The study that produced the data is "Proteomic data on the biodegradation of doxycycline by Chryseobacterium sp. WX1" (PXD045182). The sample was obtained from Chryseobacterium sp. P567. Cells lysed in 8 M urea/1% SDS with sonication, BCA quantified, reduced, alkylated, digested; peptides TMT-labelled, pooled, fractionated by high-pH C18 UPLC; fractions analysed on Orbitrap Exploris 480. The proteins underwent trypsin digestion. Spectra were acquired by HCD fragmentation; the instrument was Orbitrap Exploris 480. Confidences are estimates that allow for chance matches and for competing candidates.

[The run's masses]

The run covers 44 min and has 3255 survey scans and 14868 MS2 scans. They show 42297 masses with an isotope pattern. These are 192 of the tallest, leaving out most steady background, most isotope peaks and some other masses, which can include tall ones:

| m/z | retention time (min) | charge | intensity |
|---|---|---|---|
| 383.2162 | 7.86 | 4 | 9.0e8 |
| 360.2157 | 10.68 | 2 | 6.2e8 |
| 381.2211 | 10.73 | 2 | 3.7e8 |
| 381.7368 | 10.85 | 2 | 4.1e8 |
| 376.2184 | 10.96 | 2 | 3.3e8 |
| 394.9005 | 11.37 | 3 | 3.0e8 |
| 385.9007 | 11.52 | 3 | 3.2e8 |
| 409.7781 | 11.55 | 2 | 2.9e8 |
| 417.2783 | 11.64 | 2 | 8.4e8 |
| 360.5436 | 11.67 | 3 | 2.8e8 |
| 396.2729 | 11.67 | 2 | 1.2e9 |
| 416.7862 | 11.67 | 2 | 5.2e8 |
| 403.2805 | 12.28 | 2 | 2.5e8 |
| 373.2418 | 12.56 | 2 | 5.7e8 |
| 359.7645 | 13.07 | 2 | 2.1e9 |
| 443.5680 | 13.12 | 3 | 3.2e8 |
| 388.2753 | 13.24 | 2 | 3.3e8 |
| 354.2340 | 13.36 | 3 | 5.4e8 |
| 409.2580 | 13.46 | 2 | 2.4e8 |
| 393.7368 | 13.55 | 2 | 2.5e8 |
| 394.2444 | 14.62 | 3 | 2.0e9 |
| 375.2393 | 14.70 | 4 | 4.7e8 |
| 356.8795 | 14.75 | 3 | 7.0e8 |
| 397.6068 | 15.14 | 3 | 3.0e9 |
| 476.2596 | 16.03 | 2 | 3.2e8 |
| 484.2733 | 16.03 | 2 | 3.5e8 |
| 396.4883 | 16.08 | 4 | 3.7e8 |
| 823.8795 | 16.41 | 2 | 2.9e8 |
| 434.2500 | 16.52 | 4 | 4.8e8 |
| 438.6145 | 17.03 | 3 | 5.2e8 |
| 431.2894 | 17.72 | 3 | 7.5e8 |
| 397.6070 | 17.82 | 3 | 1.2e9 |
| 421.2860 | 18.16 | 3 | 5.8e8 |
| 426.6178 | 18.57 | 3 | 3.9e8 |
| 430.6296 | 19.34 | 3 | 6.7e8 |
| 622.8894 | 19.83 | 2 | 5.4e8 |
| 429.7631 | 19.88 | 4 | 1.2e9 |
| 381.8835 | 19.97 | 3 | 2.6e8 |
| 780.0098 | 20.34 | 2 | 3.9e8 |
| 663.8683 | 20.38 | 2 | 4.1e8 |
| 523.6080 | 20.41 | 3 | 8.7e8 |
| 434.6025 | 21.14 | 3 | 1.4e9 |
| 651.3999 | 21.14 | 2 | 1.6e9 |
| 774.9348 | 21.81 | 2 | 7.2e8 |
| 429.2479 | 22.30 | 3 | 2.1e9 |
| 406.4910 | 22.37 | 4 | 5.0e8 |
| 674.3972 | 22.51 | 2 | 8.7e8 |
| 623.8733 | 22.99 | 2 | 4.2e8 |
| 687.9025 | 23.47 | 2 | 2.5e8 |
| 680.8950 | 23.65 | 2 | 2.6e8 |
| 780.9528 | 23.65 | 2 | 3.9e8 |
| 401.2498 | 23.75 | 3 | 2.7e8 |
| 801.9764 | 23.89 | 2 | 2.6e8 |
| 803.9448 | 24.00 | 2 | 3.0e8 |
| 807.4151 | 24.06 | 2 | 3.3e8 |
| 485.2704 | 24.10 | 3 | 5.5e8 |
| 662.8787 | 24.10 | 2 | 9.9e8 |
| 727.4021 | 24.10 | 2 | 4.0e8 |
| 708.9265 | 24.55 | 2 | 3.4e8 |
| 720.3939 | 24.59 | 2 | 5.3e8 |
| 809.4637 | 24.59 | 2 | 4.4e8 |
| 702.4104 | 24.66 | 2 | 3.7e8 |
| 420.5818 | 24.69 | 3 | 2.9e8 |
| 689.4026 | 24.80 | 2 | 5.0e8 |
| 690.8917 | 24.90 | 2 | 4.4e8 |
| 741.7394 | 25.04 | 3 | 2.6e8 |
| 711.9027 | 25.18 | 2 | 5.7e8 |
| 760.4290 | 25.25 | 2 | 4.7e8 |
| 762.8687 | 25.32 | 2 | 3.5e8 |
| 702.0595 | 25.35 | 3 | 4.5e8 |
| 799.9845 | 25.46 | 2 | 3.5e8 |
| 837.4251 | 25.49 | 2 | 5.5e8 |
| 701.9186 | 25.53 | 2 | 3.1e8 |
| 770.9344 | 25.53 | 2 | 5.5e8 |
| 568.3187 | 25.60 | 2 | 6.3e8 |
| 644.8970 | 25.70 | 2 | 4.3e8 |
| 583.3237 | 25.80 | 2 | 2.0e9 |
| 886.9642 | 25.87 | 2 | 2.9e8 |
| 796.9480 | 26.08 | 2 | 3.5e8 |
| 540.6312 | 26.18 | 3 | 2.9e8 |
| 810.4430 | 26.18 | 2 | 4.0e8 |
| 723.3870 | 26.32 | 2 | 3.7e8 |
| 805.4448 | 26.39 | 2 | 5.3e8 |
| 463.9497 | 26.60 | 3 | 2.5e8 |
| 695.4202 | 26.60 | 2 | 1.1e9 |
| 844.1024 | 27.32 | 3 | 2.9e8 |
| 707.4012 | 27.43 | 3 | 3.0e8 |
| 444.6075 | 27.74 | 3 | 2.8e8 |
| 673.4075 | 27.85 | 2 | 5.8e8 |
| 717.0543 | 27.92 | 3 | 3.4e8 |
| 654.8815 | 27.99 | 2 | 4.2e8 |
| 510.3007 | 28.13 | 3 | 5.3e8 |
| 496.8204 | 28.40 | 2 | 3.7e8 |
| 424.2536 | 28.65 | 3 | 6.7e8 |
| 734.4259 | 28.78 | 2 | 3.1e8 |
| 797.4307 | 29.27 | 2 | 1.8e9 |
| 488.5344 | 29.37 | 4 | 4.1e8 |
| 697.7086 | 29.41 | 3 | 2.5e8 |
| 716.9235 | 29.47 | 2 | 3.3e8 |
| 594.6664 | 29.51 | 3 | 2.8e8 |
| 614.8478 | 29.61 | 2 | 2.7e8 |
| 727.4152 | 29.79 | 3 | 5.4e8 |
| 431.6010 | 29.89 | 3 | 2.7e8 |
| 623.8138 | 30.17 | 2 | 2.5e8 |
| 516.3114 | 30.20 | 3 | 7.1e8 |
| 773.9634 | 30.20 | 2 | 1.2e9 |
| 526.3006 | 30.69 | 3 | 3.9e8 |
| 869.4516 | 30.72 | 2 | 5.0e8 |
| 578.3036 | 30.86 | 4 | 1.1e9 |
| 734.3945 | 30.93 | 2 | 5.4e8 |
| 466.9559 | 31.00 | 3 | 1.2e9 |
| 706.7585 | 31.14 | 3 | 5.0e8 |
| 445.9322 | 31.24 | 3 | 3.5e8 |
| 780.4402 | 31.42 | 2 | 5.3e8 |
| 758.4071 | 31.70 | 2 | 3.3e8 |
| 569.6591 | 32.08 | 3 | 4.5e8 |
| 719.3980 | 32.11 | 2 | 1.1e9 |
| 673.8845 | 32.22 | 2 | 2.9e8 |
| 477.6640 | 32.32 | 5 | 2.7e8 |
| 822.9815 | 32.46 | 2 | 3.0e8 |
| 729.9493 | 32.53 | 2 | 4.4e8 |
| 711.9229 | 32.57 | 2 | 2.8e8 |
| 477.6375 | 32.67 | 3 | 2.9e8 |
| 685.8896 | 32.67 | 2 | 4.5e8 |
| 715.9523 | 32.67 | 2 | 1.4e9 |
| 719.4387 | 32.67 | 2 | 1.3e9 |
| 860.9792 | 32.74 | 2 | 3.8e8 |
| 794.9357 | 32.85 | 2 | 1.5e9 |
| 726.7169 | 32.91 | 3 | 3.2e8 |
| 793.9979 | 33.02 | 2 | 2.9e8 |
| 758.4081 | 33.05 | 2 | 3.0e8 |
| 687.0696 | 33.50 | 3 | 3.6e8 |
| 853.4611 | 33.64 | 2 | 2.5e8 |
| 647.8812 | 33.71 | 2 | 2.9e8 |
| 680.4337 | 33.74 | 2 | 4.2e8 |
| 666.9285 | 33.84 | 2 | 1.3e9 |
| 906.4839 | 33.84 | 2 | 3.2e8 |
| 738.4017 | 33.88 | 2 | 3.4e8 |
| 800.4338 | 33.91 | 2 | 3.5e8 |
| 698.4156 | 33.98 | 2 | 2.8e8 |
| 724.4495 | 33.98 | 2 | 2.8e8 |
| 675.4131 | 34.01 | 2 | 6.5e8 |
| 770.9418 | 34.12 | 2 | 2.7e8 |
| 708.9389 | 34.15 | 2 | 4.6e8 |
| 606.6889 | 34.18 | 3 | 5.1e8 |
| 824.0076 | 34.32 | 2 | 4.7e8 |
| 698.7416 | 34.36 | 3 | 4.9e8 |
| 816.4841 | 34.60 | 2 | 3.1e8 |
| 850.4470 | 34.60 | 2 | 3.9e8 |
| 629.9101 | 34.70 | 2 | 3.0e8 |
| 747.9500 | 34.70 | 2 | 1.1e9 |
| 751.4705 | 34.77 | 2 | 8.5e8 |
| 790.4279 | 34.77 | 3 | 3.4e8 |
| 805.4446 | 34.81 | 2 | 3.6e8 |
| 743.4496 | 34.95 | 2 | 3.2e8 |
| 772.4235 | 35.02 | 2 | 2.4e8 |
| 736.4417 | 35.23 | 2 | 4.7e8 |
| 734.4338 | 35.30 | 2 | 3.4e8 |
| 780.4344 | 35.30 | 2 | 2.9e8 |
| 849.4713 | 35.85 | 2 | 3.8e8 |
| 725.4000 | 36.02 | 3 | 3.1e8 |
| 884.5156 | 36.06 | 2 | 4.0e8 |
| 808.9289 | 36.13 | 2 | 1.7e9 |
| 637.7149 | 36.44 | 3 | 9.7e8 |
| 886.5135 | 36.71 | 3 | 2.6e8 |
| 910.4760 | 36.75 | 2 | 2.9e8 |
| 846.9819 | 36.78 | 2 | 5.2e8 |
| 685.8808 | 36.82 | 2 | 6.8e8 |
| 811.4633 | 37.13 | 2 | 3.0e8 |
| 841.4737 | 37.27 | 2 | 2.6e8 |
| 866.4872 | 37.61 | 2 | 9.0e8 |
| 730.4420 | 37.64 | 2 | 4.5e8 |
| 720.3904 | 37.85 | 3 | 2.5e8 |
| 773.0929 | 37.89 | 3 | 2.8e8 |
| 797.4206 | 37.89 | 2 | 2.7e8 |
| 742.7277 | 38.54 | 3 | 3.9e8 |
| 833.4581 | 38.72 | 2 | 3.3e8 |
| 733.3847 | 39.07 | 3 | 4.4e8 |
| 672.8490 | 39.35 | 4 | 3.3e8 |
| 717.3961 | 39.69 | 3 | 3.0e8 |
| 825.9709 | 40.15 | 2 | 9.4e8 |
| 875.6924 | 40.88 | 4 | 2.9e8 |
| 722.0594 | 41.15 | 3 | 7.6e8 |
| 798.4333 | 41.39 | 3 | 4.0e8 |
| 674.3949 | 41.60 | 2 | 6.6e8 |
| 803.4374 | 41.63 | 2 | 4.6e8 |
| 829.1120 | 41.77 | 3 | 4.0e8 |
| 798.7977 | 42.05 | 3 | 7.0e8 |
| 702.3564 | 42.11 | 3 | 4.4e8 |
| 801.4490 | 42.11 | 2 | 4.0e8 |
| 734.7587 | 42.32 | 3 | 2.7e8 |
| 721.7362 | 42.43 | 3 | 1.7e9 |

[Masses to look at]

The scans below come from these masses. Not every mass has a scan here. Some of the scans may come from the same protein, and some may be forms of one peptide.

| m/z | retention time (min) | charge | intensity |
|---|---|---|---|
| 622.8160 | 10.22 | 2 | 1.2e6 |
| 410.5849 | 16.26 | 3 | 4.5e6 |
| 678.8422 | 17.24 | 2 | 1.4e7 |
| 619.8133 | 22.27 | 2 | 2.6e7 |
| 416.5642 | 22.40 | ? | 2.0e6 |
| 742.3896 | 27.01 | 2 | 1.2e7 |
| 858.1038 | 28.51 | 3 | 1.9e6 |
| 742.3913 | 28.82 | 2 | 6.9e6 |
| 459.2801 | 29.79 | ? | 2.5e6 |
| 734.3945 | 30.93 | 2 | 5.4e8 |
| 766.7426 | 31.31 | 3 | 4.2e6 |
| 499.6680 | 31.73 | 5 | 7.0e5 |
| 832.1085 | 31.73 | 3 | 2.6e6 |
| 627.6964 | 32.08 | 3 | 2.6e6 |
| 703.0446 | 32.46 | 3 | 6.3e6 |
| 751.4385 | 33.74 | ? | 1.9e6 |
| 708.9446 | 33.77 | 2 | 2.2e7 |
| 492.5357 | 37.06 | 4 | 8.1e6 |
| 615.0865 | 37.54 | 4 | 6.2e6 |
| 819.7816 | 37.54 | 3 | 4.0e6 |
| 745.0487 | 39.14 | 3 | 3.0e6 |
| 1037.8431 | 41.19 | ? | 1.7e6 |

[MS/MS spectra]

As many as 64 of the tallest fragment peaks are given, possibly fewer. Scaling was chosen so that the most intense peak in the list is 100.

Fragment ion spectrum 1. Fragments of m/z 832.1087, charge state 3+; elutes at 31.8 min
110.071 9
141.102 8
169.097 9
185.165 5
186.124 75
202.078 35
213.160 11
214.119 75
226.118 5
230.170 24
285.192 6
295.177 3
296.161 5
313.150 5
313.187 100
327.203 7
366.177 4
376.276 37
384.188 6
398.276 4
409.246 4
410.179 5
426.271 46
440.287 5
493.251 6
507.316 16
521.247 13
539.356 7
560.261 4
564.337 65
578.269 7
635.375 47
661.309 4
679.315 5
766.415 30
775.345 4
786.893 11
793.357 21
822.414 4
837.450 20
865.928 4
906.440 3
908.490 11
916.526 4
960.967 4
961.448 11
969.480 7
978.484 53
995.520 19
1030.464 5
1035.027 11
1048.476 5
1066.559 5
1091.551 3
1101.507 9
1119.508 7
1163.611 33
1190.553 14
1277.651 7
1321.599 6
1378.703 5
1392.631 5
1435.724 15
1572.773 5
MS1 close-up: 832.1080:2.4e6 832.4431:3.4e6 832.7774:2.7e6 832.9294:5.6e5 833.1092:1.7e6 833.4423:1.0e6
Sequence: NVVLIPQSAHGTNPASAAMAGMK[TMT6plex]
Reliability: 99%
Ion assignments: 376.276: y1+ | 507.316: y2+ | 564.337: y3+ | 635.375: y4+ | 766.415: y5+ | 837.450: y6+ | 908.490: y7+ | 995.520: y8+ | 1066.559: y9+ | 1163.611: y10+ | 1277.651: y11+ | 1378.703: y12+ | 1435.724: y13+ | 1572.773: y14+ | 786.893: y14++ | 822.414: y15++ | 865.928: y16++ | 978.484: y18++ | 1035.027: y19++ | 214.119: b2+ | 313.187: b3+ | 426.271: b4+ | 539.356: b5+ | 969.480: y18-H2O++ | 295.177: b3-H2O+ | 296.161: b3-NH3+ | 409.246: b4-NH3+ | 186.124: a2+ | 285.192: a3+ | 398.276: a4+ | 141.102: int PA-CO | 169.097: int PA | 185.165: int VL-CO | 213.160: int VL | 226.118: int PQ | 313.150: int PQS | 384.188: int PQSA | 410.179: int HGTN | 521.247: int PQSAH | 578.269: int PQSAHG | 110.071: Imm-H | 230.170: whole tag

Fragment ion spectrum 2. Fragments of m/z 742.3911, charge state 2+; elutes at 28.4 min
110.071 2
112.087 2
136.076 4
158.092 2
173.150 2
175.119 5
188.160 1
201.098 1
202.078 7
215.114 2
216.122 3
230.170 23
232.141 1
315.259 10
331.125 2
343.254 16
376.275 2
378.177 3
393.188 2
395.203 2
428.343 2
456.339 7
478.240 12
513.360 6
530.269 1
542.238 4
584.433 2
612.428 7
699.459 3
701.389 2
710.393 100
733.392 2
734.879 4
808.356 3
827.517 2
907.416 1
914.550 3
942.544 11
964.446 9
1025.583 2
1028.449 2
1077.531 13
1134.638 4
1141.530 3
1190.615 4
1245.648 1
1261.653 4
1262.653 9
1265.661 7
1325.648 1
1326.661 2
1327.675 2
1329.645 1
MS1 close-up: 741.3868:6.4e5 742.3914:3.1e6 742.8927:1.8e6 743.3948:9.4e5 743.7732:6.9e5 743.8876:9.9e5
Sequence: [TMT6plex]-IIGVSQDM[Oxidation]YGR
Reliability: 99%
Ion assignments: 175.119: y1+ | 232.141: y2+ | 395.203: y3+ | 542.238: y4+ | 1028.449: y9+ | 1141.530: y10+ | 343.254: b1+ | 456.339: b2+ | 513.360: b3+ | 612.428: b4+ | 699.459: b5+ | 827.517: b6+ | 942.544: b7+ | 158.092: y1-NH3+ | 215.114: y2-NH3+ | 378.177: y3-NH3+ | 478.240: y4-CH4SO+ | 808.356: y7-CH4SO+ | 964.446: y9-CH4SO+ | 1077.531: y10-CH4SO+ | 1025.583: b8-CH4SO+ | 315.259: a1+ | 428.343: a2+ | 584.433: a4+ | 914.550: a7+ | 710.393: precursor-CH4SO++ | 733.392: precursor-H2O++ | 331.125: int SQD | 112.087: Imm-R-NH3 | 136.076: Imm-Y | 230.170: whole tag

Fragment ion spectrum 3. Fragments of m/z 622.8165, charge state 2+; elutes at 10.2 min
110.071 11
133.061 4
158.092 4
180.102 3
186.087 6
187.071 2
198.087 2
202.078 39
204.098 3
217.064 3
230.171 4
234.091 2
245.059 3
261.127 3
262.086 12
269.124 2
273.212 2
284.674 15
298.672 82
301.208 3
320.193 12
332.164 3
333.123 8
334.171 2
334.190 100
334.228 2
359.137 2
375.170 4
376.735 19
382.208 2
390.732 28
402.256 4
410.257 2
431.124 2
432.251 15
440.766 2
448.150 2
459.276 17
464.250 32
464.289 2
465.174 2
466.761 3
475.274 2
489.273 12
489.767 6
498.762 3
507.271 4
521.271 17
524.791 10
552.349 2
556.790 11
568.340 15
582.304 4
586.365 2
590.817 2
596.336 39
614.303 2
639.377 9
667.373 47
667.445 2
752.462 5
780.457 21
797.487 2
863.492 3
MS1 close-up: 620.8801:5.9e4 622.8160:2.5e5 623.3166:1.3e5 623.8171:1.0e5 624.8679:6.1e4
Sequence: [TMT6plex]-ATGHAIM[Oxidation]NAN
Reliability: 99%
Ion assignments: 133.061: y1+ | 204.098: y2+ | 465.174: y4+ | 301.208: b1+ | 402.256: b2+ | 459.276: b3+ | 596.336: b4+ | 667.373: b5+ | 334.190: b5++ | 780.457: b6+ | 390.732: b6++ | 464.250: b7++ | 521.271: b8++ | 556.790: b9++ | 186.087: y2-H2O+ | 187.071: y2-NH3+ | 448.150: y4-NH3+ | 863.492: b7-CH4SO+ | 273.212: a1+ | 568.340: a4+ | 639.377: a5+ | 752.462: a6+ | 590.817: precursor-CH4SO++ | 614.303: precursor-NH3++ | 234.091: int M[Oxidation]N-CO | 261.127: int IM[Oxidation] | 262.086: int M[Oxidation]N | 332.164: int AIM[Oxidation] | 333.123: int M[Oxidation]NA | 375.170: int IM[Oxidation]N | 110.071: Imm-H | 230.171: whole tag

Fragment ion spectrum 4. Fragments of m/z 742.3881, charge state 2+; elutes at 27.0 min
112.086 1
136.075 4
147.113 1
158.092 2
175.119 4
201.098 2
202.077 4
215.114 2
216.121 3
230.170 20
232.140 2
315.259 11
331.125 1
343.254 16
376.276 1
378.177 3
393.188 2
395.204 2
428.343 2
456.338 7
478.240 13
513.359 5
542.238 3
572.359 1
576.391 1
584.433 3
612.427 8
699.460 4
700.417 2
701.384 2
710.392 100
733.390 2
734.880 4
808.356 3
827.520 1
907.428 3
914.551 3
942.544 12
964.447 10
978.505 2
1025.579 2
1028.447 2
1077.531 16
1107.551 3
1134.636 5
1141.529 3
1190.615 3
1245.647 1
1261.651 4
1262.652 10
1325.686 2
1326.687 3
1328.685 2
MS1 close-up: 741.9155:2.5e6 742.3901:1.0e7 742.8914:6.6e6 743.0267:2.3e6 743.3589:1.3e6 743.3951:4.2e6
The same precursor as scan 2. Recurring here: that scan's b6+, b7+, y1+, y2+, y3+, y4+, y9+ and y10+.
Sequence: [TMT6plex]-IIGVSQDM[Oxidation]YGR
Reliability: 90%
Ion assignments: 175.119: y1+ | 232.140: y2+ | 395.204: y3+ | 542.238: y4+ | 1028.447: y9+ | 1141.529: y10+ | 343.254: b1+ | 456.338: b2+ | 513.359: b3+ | 612.427: b4+ | 699.460: b5+ | 827.520: b6+ | 942.544: b7+ | 158.092: y1-NH3+ | 215.114: y2-NH3+ | 378.177: y3-NH3+ | 478.240: y4-CH4SO+ | 808.356: y7-CH4SO+ | 907.428: y8-CH4SO+ | 964.447: y9-CH4SO+ | 1077.531: y10-CH4SO+ | 1025.579: b8-CH4SO+ | 315.259: a1+ | 428.343: a2+ | 584.433: a4+ | 914.551: a7+ | 710.392: precursor-CH4SO++ | 733.390: precursor-H2O++ | 331.125: int SQD | 112.086: Imm-R-NH3 | 136.075: Imm-Y | 230.170: whole tag

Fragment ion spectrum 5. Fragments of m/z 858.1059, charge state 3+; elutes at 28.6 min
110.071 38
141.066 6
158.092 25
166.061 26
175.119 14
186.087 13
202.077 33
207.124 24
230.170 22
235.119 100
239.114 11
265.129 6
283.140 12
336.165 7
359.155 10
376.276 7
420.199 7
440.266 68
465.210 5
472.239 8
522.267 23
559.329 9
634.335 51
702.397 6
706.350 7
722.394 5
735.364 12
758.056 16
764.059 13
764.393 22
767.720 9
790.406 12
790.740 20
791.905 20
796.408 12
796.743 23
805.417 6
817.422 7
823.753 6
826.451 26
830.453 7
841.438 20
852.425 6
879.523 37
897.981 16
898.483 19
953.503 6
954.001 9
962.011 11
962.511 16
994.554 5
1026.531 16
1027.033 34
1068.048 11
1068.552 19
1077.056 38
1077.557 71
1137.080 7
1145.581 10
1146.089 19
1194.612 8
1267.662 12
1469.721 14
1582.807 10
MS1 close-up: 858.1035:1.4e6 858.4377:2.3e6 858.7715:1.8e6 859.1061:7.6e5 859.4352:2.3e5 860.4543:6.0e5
Sequence: NAPHTEQLVISDSWDK[TMT6plex]PYSR
Reliability: 99%
Ion assignments: 175.119: y1+ | 522.267: y4+ | 879.523: y5+ | 440.266: y5++ | 994.554: y6+ | 1267.662: y8+ | 634.335: y8++ | 1469.721: y10+ | 735.364: y10++ | 1582.807: y11+ | 791.905: y11++ | 841.438: y12++ | 897.981: y13++ | 962.011: y14++ | 1026.531: y15++ | 1077.056: y16++ | 1145.581: y17++ | 764.059: y17+++ | 796.408: y18+++ | 186.087: b2+ | 283.140: b3+ | 420.199: b4+ | 953.503: y14-NH3++ | 1068.048: y16-H2O++ | 1068.552: y16-NH3++ | 1137.080: y17-NH3++ | 265.129: b3-H2O+ | 158.092: a2+ | 852.425: precursor-NH3+++ | 207.124: int PH-CO | 235.119: int PH | 239.114: int HT | 336.165: int PHT | 359.155: int TEQ | 465.210: int PHTE | 472.239: int TEQL | 706.350: int PHTEQL | 110.071: Imm-H | 230.170: whole tag | 764.393: y17+++ 13C | 796.743: y18+++ 13C | 898.483: y13++ 13C | 954.001: y14-NH3++ 13C | 962.511: y14++ 13C | 1027.033: y15++ 13C | 1077.557: y16++ 13C | 1146.089: y17++ 13C

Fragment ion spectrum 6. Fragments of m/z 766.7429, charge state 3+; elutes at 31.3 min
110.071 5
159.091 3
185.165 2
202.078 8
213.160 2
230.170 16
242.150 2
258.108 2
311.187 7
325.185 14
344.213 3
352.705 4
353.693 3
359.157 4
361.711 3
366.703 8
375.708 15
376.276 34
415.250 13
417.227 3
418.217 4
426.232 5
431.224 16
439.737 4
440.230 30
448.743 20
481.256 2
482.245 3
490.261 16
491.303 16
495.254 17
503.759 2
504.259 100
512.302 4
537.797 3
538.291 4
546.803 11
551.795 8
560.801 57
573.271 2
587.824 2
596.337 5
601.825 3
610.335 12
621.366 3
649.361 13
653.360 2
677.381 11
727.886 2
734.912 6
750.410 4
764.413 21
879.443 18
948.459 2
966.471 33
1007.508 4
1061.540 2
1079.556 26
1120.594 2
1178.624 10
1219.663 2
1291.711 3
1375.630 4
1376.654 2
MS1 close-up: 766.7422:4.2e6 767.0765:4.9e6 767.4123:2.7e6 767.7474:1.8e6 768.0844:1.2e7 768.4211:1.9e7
Sequence: [TMT6plex]-NAPHTEQLVISDSWDK[TMT6plex]
Reliability: 99%
Ion assignments: 376.276: y1+ | 491.303: y2+ | 677.381: y3+ | 764.413: y4+ | 966.471: y6+ | 1079.556: y7+ | 1178.624: y8+ | 1291.711: y9+ | 344.213: b1+ | 415.250: b2+ | 512.302: b3+ | 649.361: b4+ | 325.185: b4++ | 750.410: b5+ | 375.708: b5++ | 440.230: b6++ | 1007.508: b7+ | 504.259: b7++ | 1120.594: b8+ | 560.801: b8++ | 1219.663: b9+ | 610.335: b9++ | 948.459: y6-H2O+ | 1061.540: y7-H2O+ | 366.703: b5-H2O++ | 431.224: b6-H2O++ | 495.254: b7-H2O++ | 551.795: b8-H2O++ | 601.825: b9-NH3++ | 621.366: a4+ | 185.165: int LV-CO | 213.160: int LV | 242.150: int QL | 258.108: int EQ | 359.157: int TEQ | 110.071: Imm-H | 159.091: Imm-W | 230.170: whole tag

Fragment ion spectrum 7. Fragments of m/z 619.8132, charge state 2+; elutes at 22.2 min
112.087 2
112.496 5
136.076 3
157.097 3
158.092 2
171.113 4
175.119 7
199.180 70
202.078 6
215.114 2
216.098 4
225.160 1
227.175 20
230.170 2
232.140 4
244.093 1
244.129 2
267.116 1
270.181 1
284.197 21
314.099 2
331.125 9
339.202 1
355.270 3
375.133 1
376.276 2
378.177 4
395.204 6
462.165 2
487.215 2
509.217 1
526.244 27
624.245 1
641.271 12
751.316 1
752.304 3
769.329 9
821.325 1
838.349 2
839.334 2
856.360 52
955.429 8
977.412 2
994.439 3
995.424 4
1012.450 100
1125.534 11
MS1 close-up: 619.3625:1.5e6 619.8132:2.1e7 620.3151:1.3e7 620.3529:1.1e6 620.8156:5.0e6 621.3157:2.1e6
Relative to scan 4, the neutral mass is about 245.15 Da lighter. The peaks in common include scan 4's y1+, y2+ and y3+.
Sequence: IIGVSQDMYGR
Reliability: 99%
Ion assignments: 175.119: y1+ | 232.140: y2+ | 395.204: y3+ | 526.244: y4+ | 641.271: y5+ | 769.329: y6+ | 856.360: y7+ | 955.429: y8+ | 1012.450: y9+ | 1125.534: y10+ | 227.175: b2+ | 284.197: b3+ | 158.092: y1-NH3+ | 215.114: y2-NH3+ | 378.177: y3-NH3+ | 509.217: y4-NH3+ | 624.245: y5-NH3+ | 751.316: y6-H2O+ | 752.304: y6-NH3+ | 838.349: y7-H2O+ | 839.334: y7-NH3+ | 994.439: y9-H2O+ | 995.424: y9-NH3+ | 199.180: a2+ | 157.097: int GV | 171.113: int IG | 216.098: int SQ | 244.093: int QD | 244.129: int GVS | 270.181: int IGV | 331.125: int SQD | 375.133: int QDM | 462.165: int SQDM | 112.087: Imm-R-NH3 | 136.076: Imm-Y

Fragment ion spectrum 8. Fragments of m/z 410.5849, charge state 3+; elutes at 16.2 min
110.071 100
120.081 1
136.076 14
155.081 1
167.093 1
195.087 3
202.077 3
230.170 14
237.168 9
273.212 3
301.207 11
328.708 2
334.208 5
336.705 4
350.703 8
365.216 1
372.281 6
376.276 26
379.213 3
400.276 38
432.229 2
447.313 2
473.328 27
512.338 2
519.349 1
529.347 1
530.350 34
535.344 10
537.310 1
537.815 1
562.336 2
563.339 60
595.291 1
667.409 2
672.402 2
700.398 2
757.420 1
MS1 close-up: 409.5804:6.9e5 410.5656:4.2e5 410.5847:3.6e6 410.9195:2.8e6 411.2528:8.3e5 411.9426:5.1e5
Sequence: [TMT6plex]-AVYHGPK[TMT6plex]
Reliability: 99%
Ion assignments: 376.276: y1+ | 473.328: y2+ | 237.168: y2++ | 530.350: y3+ | 667.409: y4+ | 334.208: y4++ | 301.207: b1+ | 400.276: b2+ | 563.339: b3+ | 700.398: b4+ | 350.703: b4++ | 757.420: b5+ | 379.213: b5++ | 512.338: y3-H2O+ | 273.212: a1+ | 372.281: a2+ | 535.344: a3+ | 672.402: a4+ | 155.081: int GP | 167.093: int HG-CO | 195.087: int HG | 110.071: Imm-H | 136.076: Imm-Y | 230.170: whole tag

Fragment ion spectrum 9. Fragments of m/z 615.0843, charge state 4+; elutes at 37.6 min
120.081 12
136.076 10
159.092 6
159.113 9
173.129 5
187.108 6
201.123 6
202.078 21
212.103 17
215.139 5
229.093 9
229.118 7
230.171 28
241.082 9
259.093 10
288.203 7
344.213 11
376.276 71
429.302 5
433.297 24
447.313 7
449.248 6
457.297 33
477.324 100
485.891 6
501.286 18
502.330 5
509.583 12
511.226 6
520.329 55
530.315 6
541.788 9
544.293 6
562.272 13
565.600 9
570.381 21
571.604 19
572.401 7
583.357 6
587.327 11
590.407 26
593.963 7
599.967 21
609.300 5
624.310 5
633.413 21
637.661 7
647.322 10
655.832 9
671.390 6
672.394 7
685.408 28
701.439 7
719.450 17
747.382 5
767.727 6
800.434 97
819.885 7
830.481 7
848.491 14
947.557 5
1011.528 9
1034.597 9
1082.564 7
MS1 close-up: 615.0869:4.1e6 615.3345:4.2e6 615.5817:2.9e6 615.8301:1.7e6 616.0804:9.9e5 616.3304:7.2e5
Sequence: [TMT6plex]-NLLDDPNANNISVEELTK[TMT6plex]
Reliability: 99%
Ion assignments: 376.276: y1+ | 477.324: y2+ | 590.407: y3+ | 719.450: y4+ | 848.491: y5+ | 947.557: y6+ | 1034.597: y7+ | 344.213: b1+ | 457.297: b2+ | 570.381: b3+ | 685.408: b4+ | 800.434: b5+ | 1011.528: b7+ | 1082.564: b8+ | 572.401: y3-H2O+ | 701.439: y4-H2O+ | 830.481: y5-H2O+ | 429.302: a2+ | 159.113: int SV-CO | 173.129: int IS-CO | 187.108: int SV | 201.123: int IS | 212.103: int PN | 215.139: int LT | 229.093: int NN | 229.118: int LD | 241.082: int EE-H2O | 259.093: int EE | 511.226: int PNANN | 624.310: int PNANNI | 230.171: whole tag

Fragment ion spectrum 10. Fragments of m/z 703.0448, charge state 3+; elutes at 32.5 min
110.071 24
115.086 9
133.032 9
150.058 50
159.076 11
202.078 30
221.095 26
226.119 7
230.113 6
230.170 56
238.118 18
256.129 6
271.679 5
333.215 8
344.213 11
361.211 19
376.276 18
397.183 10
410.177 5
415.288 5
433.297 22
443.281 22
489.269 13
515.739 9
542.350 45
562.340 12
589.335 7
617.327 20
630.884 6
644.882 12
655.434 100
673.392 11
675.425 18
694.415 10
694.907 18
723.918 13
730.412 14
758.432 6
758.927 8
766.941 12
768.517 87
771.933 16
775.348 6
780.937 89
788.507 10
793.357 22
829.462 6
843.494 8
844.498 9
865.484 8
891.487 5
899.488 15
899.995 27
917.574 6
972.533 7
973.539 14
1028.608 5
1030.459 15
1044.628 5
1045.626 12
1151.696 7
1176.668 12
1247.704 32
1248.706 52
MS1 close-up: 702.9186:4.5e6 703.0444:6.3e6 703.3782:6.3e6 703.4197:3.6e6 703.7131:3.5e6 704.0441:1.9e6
Sequence: [TMT6plex]-NVVLIPQSAHGTNPASAAM
Reliability: 99%
Ion assignments: 150.058: y1+ | 221.095: y2+ | 344.213: b1+ | 443.281: b2+ | 542.350: b3+ | 655.434: b4+ | 768.517: b5+ | 1151.696: b9+ | 644.882: b10++ | 673.392: b11++ | 723.918: b12++ | 780.937: b13++ | 829.462: b14++ | 771.933: b13-H2O++ | 899.488: b16-H2O++ | 415.288: a2+ | 159.076: int SA | 226.119: int PQ | 230.113: int ASA | 238.118: int PAS-H2O | 256.129: int PAS | 410.177: int HGTN | 110.071: Imm-H | 230.170: whole tag | 899.995: b16-H2O++ 13C

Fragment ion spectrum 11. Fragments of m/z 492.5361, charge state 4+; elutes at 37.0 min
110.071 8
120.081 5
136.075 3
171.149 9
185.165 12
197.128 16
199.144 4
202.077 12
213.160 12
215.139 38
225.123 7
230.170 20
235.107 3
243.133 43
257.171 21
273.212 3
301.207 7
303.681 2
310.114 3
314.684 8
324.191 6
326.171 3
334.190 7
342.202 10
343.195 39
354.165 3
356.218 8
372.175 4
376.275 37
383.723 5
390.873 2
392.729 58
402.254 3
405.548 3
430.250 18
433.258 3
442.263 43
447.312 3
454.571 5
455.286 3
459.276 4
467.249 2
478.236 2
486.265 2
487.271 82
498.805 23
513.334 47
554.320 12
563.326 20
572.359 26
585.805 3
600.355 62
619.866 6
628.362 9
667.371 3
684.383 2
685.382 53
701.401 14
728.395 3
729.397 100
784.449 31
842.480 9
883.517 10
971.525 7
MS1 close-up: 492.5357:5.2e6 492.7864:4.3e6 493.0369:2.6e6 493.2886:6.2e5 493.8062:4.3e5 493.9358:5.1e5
Sequence: [TMT6plex]-AEGLEIEIVVGDHK[TMT6plex]
Reliability: 99%
Ion assignments: 376.275: y1+ | 513.334: y2+ | 257.171: y2++ | 628.362: y3+ | 314.684: y3++ | 685.382: y4+ | 343.195: y4++ | 784.449: y5+ | 392.729: y5++ | 883.517: y6+ | 442.263: y6++ | 498.805: y7++ | 563.326: y8++ | 619.866: y9++ | 684.383: y10++ | 301.207: b1+ | 430.250: b2+ | 487.271: b3+ | 600.355: b4+ | 729.397: b5+ | 842.480: b6+ | 971.525: b7+ | 667.371: y4-H2O+ | 334.190: y4-H2O++ | 383.723: y5-H2O++ | 433.258: y6-H2O++ | 554.320: y8-H2O++ | 273.212: a1+ | 402.254: a2+ | 459.276: a3+ | 572.359: a4+ | 701.401: a5+ | 171.149: int VV-CO | 185.165: int IV-CO | 199.144: int VV | 213.160: int IV | 215.139: int LE-CO | 225.123: int LE-H2O | 243.133: int LE | 310.114: int GDH | 324.191: int EIV-H2O | 342.202: int EIV | 354.165: int EIE-H2O | 356.218: int LEI | 372.175: int EIE | 455.286: int IEIV | 110.071: Imm-H | 230.170: whole tag

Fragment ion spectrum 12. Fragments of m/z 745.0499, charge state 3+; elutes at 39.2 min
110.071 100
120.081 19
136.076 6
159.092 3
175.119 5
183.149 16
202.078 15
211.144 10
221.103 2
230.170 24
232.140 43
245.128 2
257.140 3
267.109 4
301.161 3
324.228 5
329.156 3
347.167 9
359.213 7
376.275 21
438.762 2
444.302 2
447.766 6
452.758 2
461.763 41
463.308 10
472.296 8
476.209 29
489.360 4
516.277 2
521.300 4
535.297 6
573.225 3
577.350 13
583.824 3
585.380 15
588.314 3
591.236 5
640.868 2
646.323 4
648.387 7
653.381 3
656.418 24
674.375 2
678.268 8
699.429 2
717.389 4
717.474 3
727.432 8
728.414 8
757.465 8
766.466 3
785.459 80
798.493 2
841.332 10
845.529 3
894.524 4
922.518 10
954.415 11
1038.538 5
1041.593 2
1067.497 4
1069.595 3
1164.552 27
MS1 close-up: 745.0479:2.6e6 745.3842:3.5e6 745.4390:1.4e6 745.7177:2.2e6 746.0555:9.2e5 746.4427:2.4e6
Sequence: [TMT6plex]-EILAEHFPILYSN[Deamidated]EN[Deamidated]GR
Reliability: 99%
Ion assignments: 175.119: y1+ | 232.140: y2+ | 347.167: y3+ | 476.209: y4+ | 591.236: y5+ | 678.268: y6+ | 841.332: y7+ | 954.415: y8+ | 1067.497: y9+ | 1164.552: y10+ | 359.213: b1+ | 472.296: b2+ | 585.380: b3+ | 656.418: b4+ | 785.459: b5+ | 922.518: b6+ | 461.763: b6++ | 1069.595: b7+ | 535.297: b7++ | 583.824: b8++ | 329.156: y3-H2O+ | 573.225: y5-H2O+ | 452.758: b6-H2O++ | 444.302: a2+ | 757.465: a5+ | 894.524: a6+ | 1041.593: a7+ | 183.149: int PI-CO | 211.144: int PI | 245.128: int FP | 267.109: int EH | 324.228: int PIL | 110.071: Imm-H | 120.081: Imm-F | 136.076: Imm-Y | 230.170: whole tag

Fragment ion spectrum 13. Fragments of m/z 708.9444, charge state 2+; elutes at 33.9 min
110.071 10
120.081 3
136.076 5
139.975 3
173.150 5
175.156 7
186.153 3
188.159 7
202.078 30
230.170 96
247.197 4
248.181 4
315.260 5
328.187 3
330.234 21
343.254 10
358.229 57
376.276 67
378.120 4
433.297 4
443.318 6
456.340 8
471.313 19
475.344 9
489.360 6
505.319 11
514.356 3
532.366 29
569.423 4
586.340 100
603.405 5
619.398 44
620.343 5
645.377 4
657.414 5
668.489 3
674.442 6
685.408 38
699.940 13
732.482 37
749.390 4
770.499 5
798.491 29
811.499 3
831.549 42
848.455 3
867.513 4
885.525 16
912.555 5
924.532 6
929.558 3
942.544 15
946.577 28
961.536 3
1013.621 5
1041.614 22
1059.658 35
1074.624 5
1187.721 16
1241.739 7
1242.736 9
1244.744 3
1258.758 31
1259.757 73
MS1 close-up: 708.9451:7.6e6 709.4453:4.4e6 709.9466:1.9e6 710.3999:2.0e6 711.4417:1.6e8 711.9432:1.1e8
Sequence: [TMT6plex]-QLDVLSGVK[TMT6plex]
Reliability: 99%
Ion assignments: 376.276: y1+ | 475.344: y2+ | 532.366: y3+ | 619.398: y4+ | 732.482: y5+ | 831.549: y6+ | 946.577: y7+ | 1059.658: y8+ | 358.229: b1+ | 471.313: b2+ | 586.340: b3+ | 685.408: b4+ | 798.491: b5+ | 885.525: b6+ | 942.544: b7+ | 1041.614: b8+ | 514.356: y3-H2O+ | 929.558: y7-NH3+ | 867.513: b6-H2O+ | 924.532: b7-H2O+ | 330.234: a1+ | 443.318: a2+ | 657.414: a4+ | 770.499: a5+ | 1013.621: a8+ | 699.940: precursor-H2O++ | 328.187: int LDV | 230.170: whole tag

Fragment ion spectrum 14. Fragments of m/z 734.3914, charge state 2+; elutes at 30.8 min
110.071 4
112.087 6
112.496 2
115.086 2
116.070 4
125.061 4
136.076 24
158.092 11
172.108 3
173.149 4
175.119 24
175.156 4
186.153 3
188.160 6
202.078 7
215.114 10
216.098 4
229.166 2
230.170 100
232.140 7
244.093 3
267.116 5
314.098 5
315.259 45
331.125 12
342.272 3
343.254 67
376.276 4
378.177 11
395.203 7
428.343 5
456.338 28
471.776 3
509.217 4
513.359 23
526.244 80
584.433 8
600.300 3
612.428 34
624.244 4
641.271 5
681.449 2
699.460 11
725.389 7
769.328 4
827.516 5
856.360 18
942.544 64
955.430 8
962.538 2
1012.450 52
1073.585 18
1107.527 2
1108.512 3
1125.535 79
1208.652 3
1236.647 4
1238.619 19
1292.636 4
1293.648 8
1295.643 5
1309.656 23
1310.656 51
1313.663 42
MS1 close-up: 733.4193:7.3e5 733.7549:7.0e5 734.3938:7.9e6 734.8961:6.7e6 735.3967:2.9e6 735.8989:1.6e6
Against scan 7, this peptide measures about 229.16 Da heavier. The peaks in common include that scan's y3+, y4+, y5+, y6+, y7+, y8+, y9+ and y10+. Shifted by that mass: scan 7's b2+ to 456.338, b3+ to 513.359.
Sequence: [TMT6plex]-IIGVSQDMYGR
Reliability: 99%
Ion assignments: 175.119: y1+ | 232.140: y2+ | 395.203: y3+ | 526.244: y4+ | 641.271: y5+ | 769.328: y6+ | 856.360: y7+ | 955.430: y8+ | 1012.450: y9+ | 1125.535: y10+ | 343.254: b1+ | 456.338: b2+ | 513.359: b3+ | 612.428: b4+ | 699.460: b5+ | 827.516: b6+ | 942.544: b7+ | 1073.585: b8+ | 1236.647: b9+ | 158.092: y1-NH3+ | 215.114: y2-NH3+ | 378.177: y3-NH3+ | 509.217: y4-NH3+ | 624.244: y5-NH3+ | 1107.527: y10-H2O+ | 1108.512: y10-NH3+ | 681.449: b5-H2O+ | 315.259: a1+ | 428.343: a2+ | 584.433: a4+ | 1208.652: a9+ | 725.389: precursor-H2O++ | 216.098: int SQ | 244.093: int QD | 331.125: int SQD | 112.087: Imm-R-NH3 | 136.076: Imm-Y | 230.170: whole tag

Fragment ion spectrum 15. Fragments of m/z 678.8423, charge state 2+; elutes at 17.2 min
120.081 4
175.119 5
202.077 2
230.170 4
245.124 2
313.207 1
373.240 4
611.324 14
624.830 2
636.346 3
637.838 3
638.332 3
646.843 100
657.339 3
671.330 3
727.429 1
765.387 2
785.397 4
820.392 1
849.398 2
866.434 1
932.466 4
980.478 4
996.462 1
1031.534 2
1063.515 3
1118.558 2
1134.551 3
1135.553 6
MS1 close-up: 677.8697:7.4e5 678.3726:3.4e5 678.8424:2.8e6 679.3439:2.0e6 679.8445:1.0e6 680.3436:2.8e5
Sequence: [TMT6plex]-M[Oxidation]NTEQFVSR
Reliability: 90%
Ion assignments: 175.119: y1+ | 636.346: y5+ | 765.387: y6+ | 866.434: y7+ | 980.478: y8+ | 849.398: b5+ | 996.462: b6+ | 245.124: y2-NH3+ | 657.339: b4-CH4SO+ | 785.397: b5-CH4SO+ | 932.466: b6-CH4SO+ | 1031.534: b7-CH4SO+ | 1118.558: b8-CH4SO+ | 646.843: precursor-CH4SO++ | 120.081: Imm-F | 230.170: whole tag

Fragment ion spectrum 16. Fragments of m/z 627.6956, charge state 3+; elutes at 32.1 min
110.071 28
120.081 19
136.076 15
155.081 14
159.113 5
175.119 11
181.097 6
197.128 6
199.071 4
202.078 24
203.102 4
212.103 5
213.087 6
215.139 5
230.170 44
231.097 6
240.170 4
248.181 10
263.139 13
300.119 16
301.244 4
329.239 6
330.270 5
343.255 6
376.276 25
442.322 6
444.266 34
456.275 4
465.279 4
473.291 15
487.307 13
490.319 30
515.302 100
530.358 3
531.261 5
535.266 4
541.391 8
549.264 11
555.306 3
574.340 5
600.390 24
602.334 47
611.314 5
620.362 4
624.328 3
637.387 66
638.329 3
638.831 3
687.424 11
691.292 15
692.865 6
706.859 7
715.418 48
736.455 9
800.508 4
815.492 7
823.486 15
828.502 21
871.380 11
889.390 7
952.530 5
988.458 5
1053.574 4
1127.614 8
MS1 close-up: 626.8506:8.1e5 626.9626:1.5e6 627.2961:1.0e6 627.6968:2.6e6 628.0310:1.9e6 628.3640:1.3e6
Sequence: K[TMT6plex]DEILTESVFNK[TMT6plex]
Reliability: 95%
Ion assignments: 376.276: y1+ | 490.319: y2+ | 637.387: y3+ | 736.455: y4+ | 823.486: y5+ | 952.530: y6+ | 1053.574: y7+ | 473.291: b2+ | 602.334: b3+ | 715.418: b4+ | 828.502: b5+ | 465.279: b6++ | 620.362: y3-NH3+ | 456.275: b6-H2O++ | 1127.614: b8-H2O+ | 330.270: a1+ | 574.340: a3+ | 687.424: a4+ | 800.508: a5+ | 120.081: Imm-F | 230.170: whole tag

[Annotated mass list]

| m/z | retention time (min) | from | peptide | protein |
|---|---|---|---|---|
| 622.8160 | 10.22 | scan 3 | [TMT6plex]-ATGHAIM[Oxidation]NAN | gcvP |
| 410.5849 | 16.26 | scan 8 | [TMT6plex]-AVYHGPK[TMT6plex] | gcvP |
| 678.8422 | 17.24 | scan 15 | [TMT6plex]-M[Oxidation]NTEQFVSR | gcvP |
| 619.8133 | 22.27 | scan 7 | IIGVSQDMYGR | gcvP |
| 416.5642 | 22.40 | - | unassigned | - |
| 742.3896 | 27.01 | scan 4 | [TMT6plex]-IIGVSQDM[Oxidation]YGR | gcvP |
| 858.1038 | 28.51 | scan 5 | NAPHTEQLVISDSWDK[TMT6plex]PYSR | gcvP |
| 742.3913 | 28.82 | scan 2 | [TMT6plex]-IIGVSQDM[Oxidation]YGR | gcvP |
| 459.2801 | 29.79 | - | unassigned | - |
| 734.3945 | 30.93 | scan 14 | [TMT6plex]-IIGVSQDMYGR | gcvP |
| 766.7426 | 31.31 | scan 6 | [TMT6plex]-NAPHTEQLVISDSWDK[TMT6plex] | gcvP |
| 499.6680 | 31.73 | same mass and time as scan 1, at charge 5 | NVVLIPQSAHGTNPASAAMAGMK[TMT6plex] | gcvP |
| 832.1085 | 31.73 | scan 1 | NVVLIPQSAHGTNPASAAMAGMK[TMT6plex] | gcvP |
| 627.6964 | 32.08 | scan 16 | K[TMT6plex]DEILTESVFNK[TMT6plex] | gcvP |
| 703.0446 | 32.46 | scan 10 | [TMT6plex]-NVVLIPQSAHGTNPASAAM | gcvP |
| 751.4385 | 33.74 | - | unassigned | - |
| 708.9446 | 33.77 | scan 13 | [TMT6plex]-QLDVLSGVK[TMT6plex] | Murein L,D-transpeptidase (A0A411DQU6) |
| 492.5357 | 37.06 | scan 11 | [TMT6plex]-AEGLEIEIVVGDHK[TMT6plex] | gcvP |
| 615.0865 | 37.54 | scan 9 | [TMT6plex]-NLLDDPNANNISVEELTK[TMT6plex] | Murein L,D-transpeptidase (A0A411DQU6) |
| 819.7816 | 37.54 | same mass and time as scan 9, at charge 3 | [TMT6plex]-NLLDDPNANNISVEELTK[TMT6plex] | Murein L,D-transpeptidase (A0A411DQU6) |
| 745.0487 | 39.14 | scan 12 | [TMT6plex]-EILAEHFPILYSN[Deamidated]EN[Deamidated]GR | gcvP |
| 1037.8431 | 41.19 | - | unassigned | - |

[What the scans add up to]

- Scans 1, 2, 3, 4, 5, 6, 7, 8, 10, 11, 12, 14, 15 and 16: 11 peptides of glycine dehydrogenase (aminomethyl-transferring) (gcvP, A0A411DL98, Chryseobacterium indologenes). These scans cover residues 1-9, 187-200, 297-307, 345-351, 464-475, 590-612, 774-783, 787-803 and 891-910 of its 952 residues.
- Scans 9 and 13: 2 peptides of Murein L,D-transpeptidase (EU348_16700, A0A411DQU6, Chryseobacterium indologenes). These scans cover residues 136-144 and 281-298 of its 342 residues.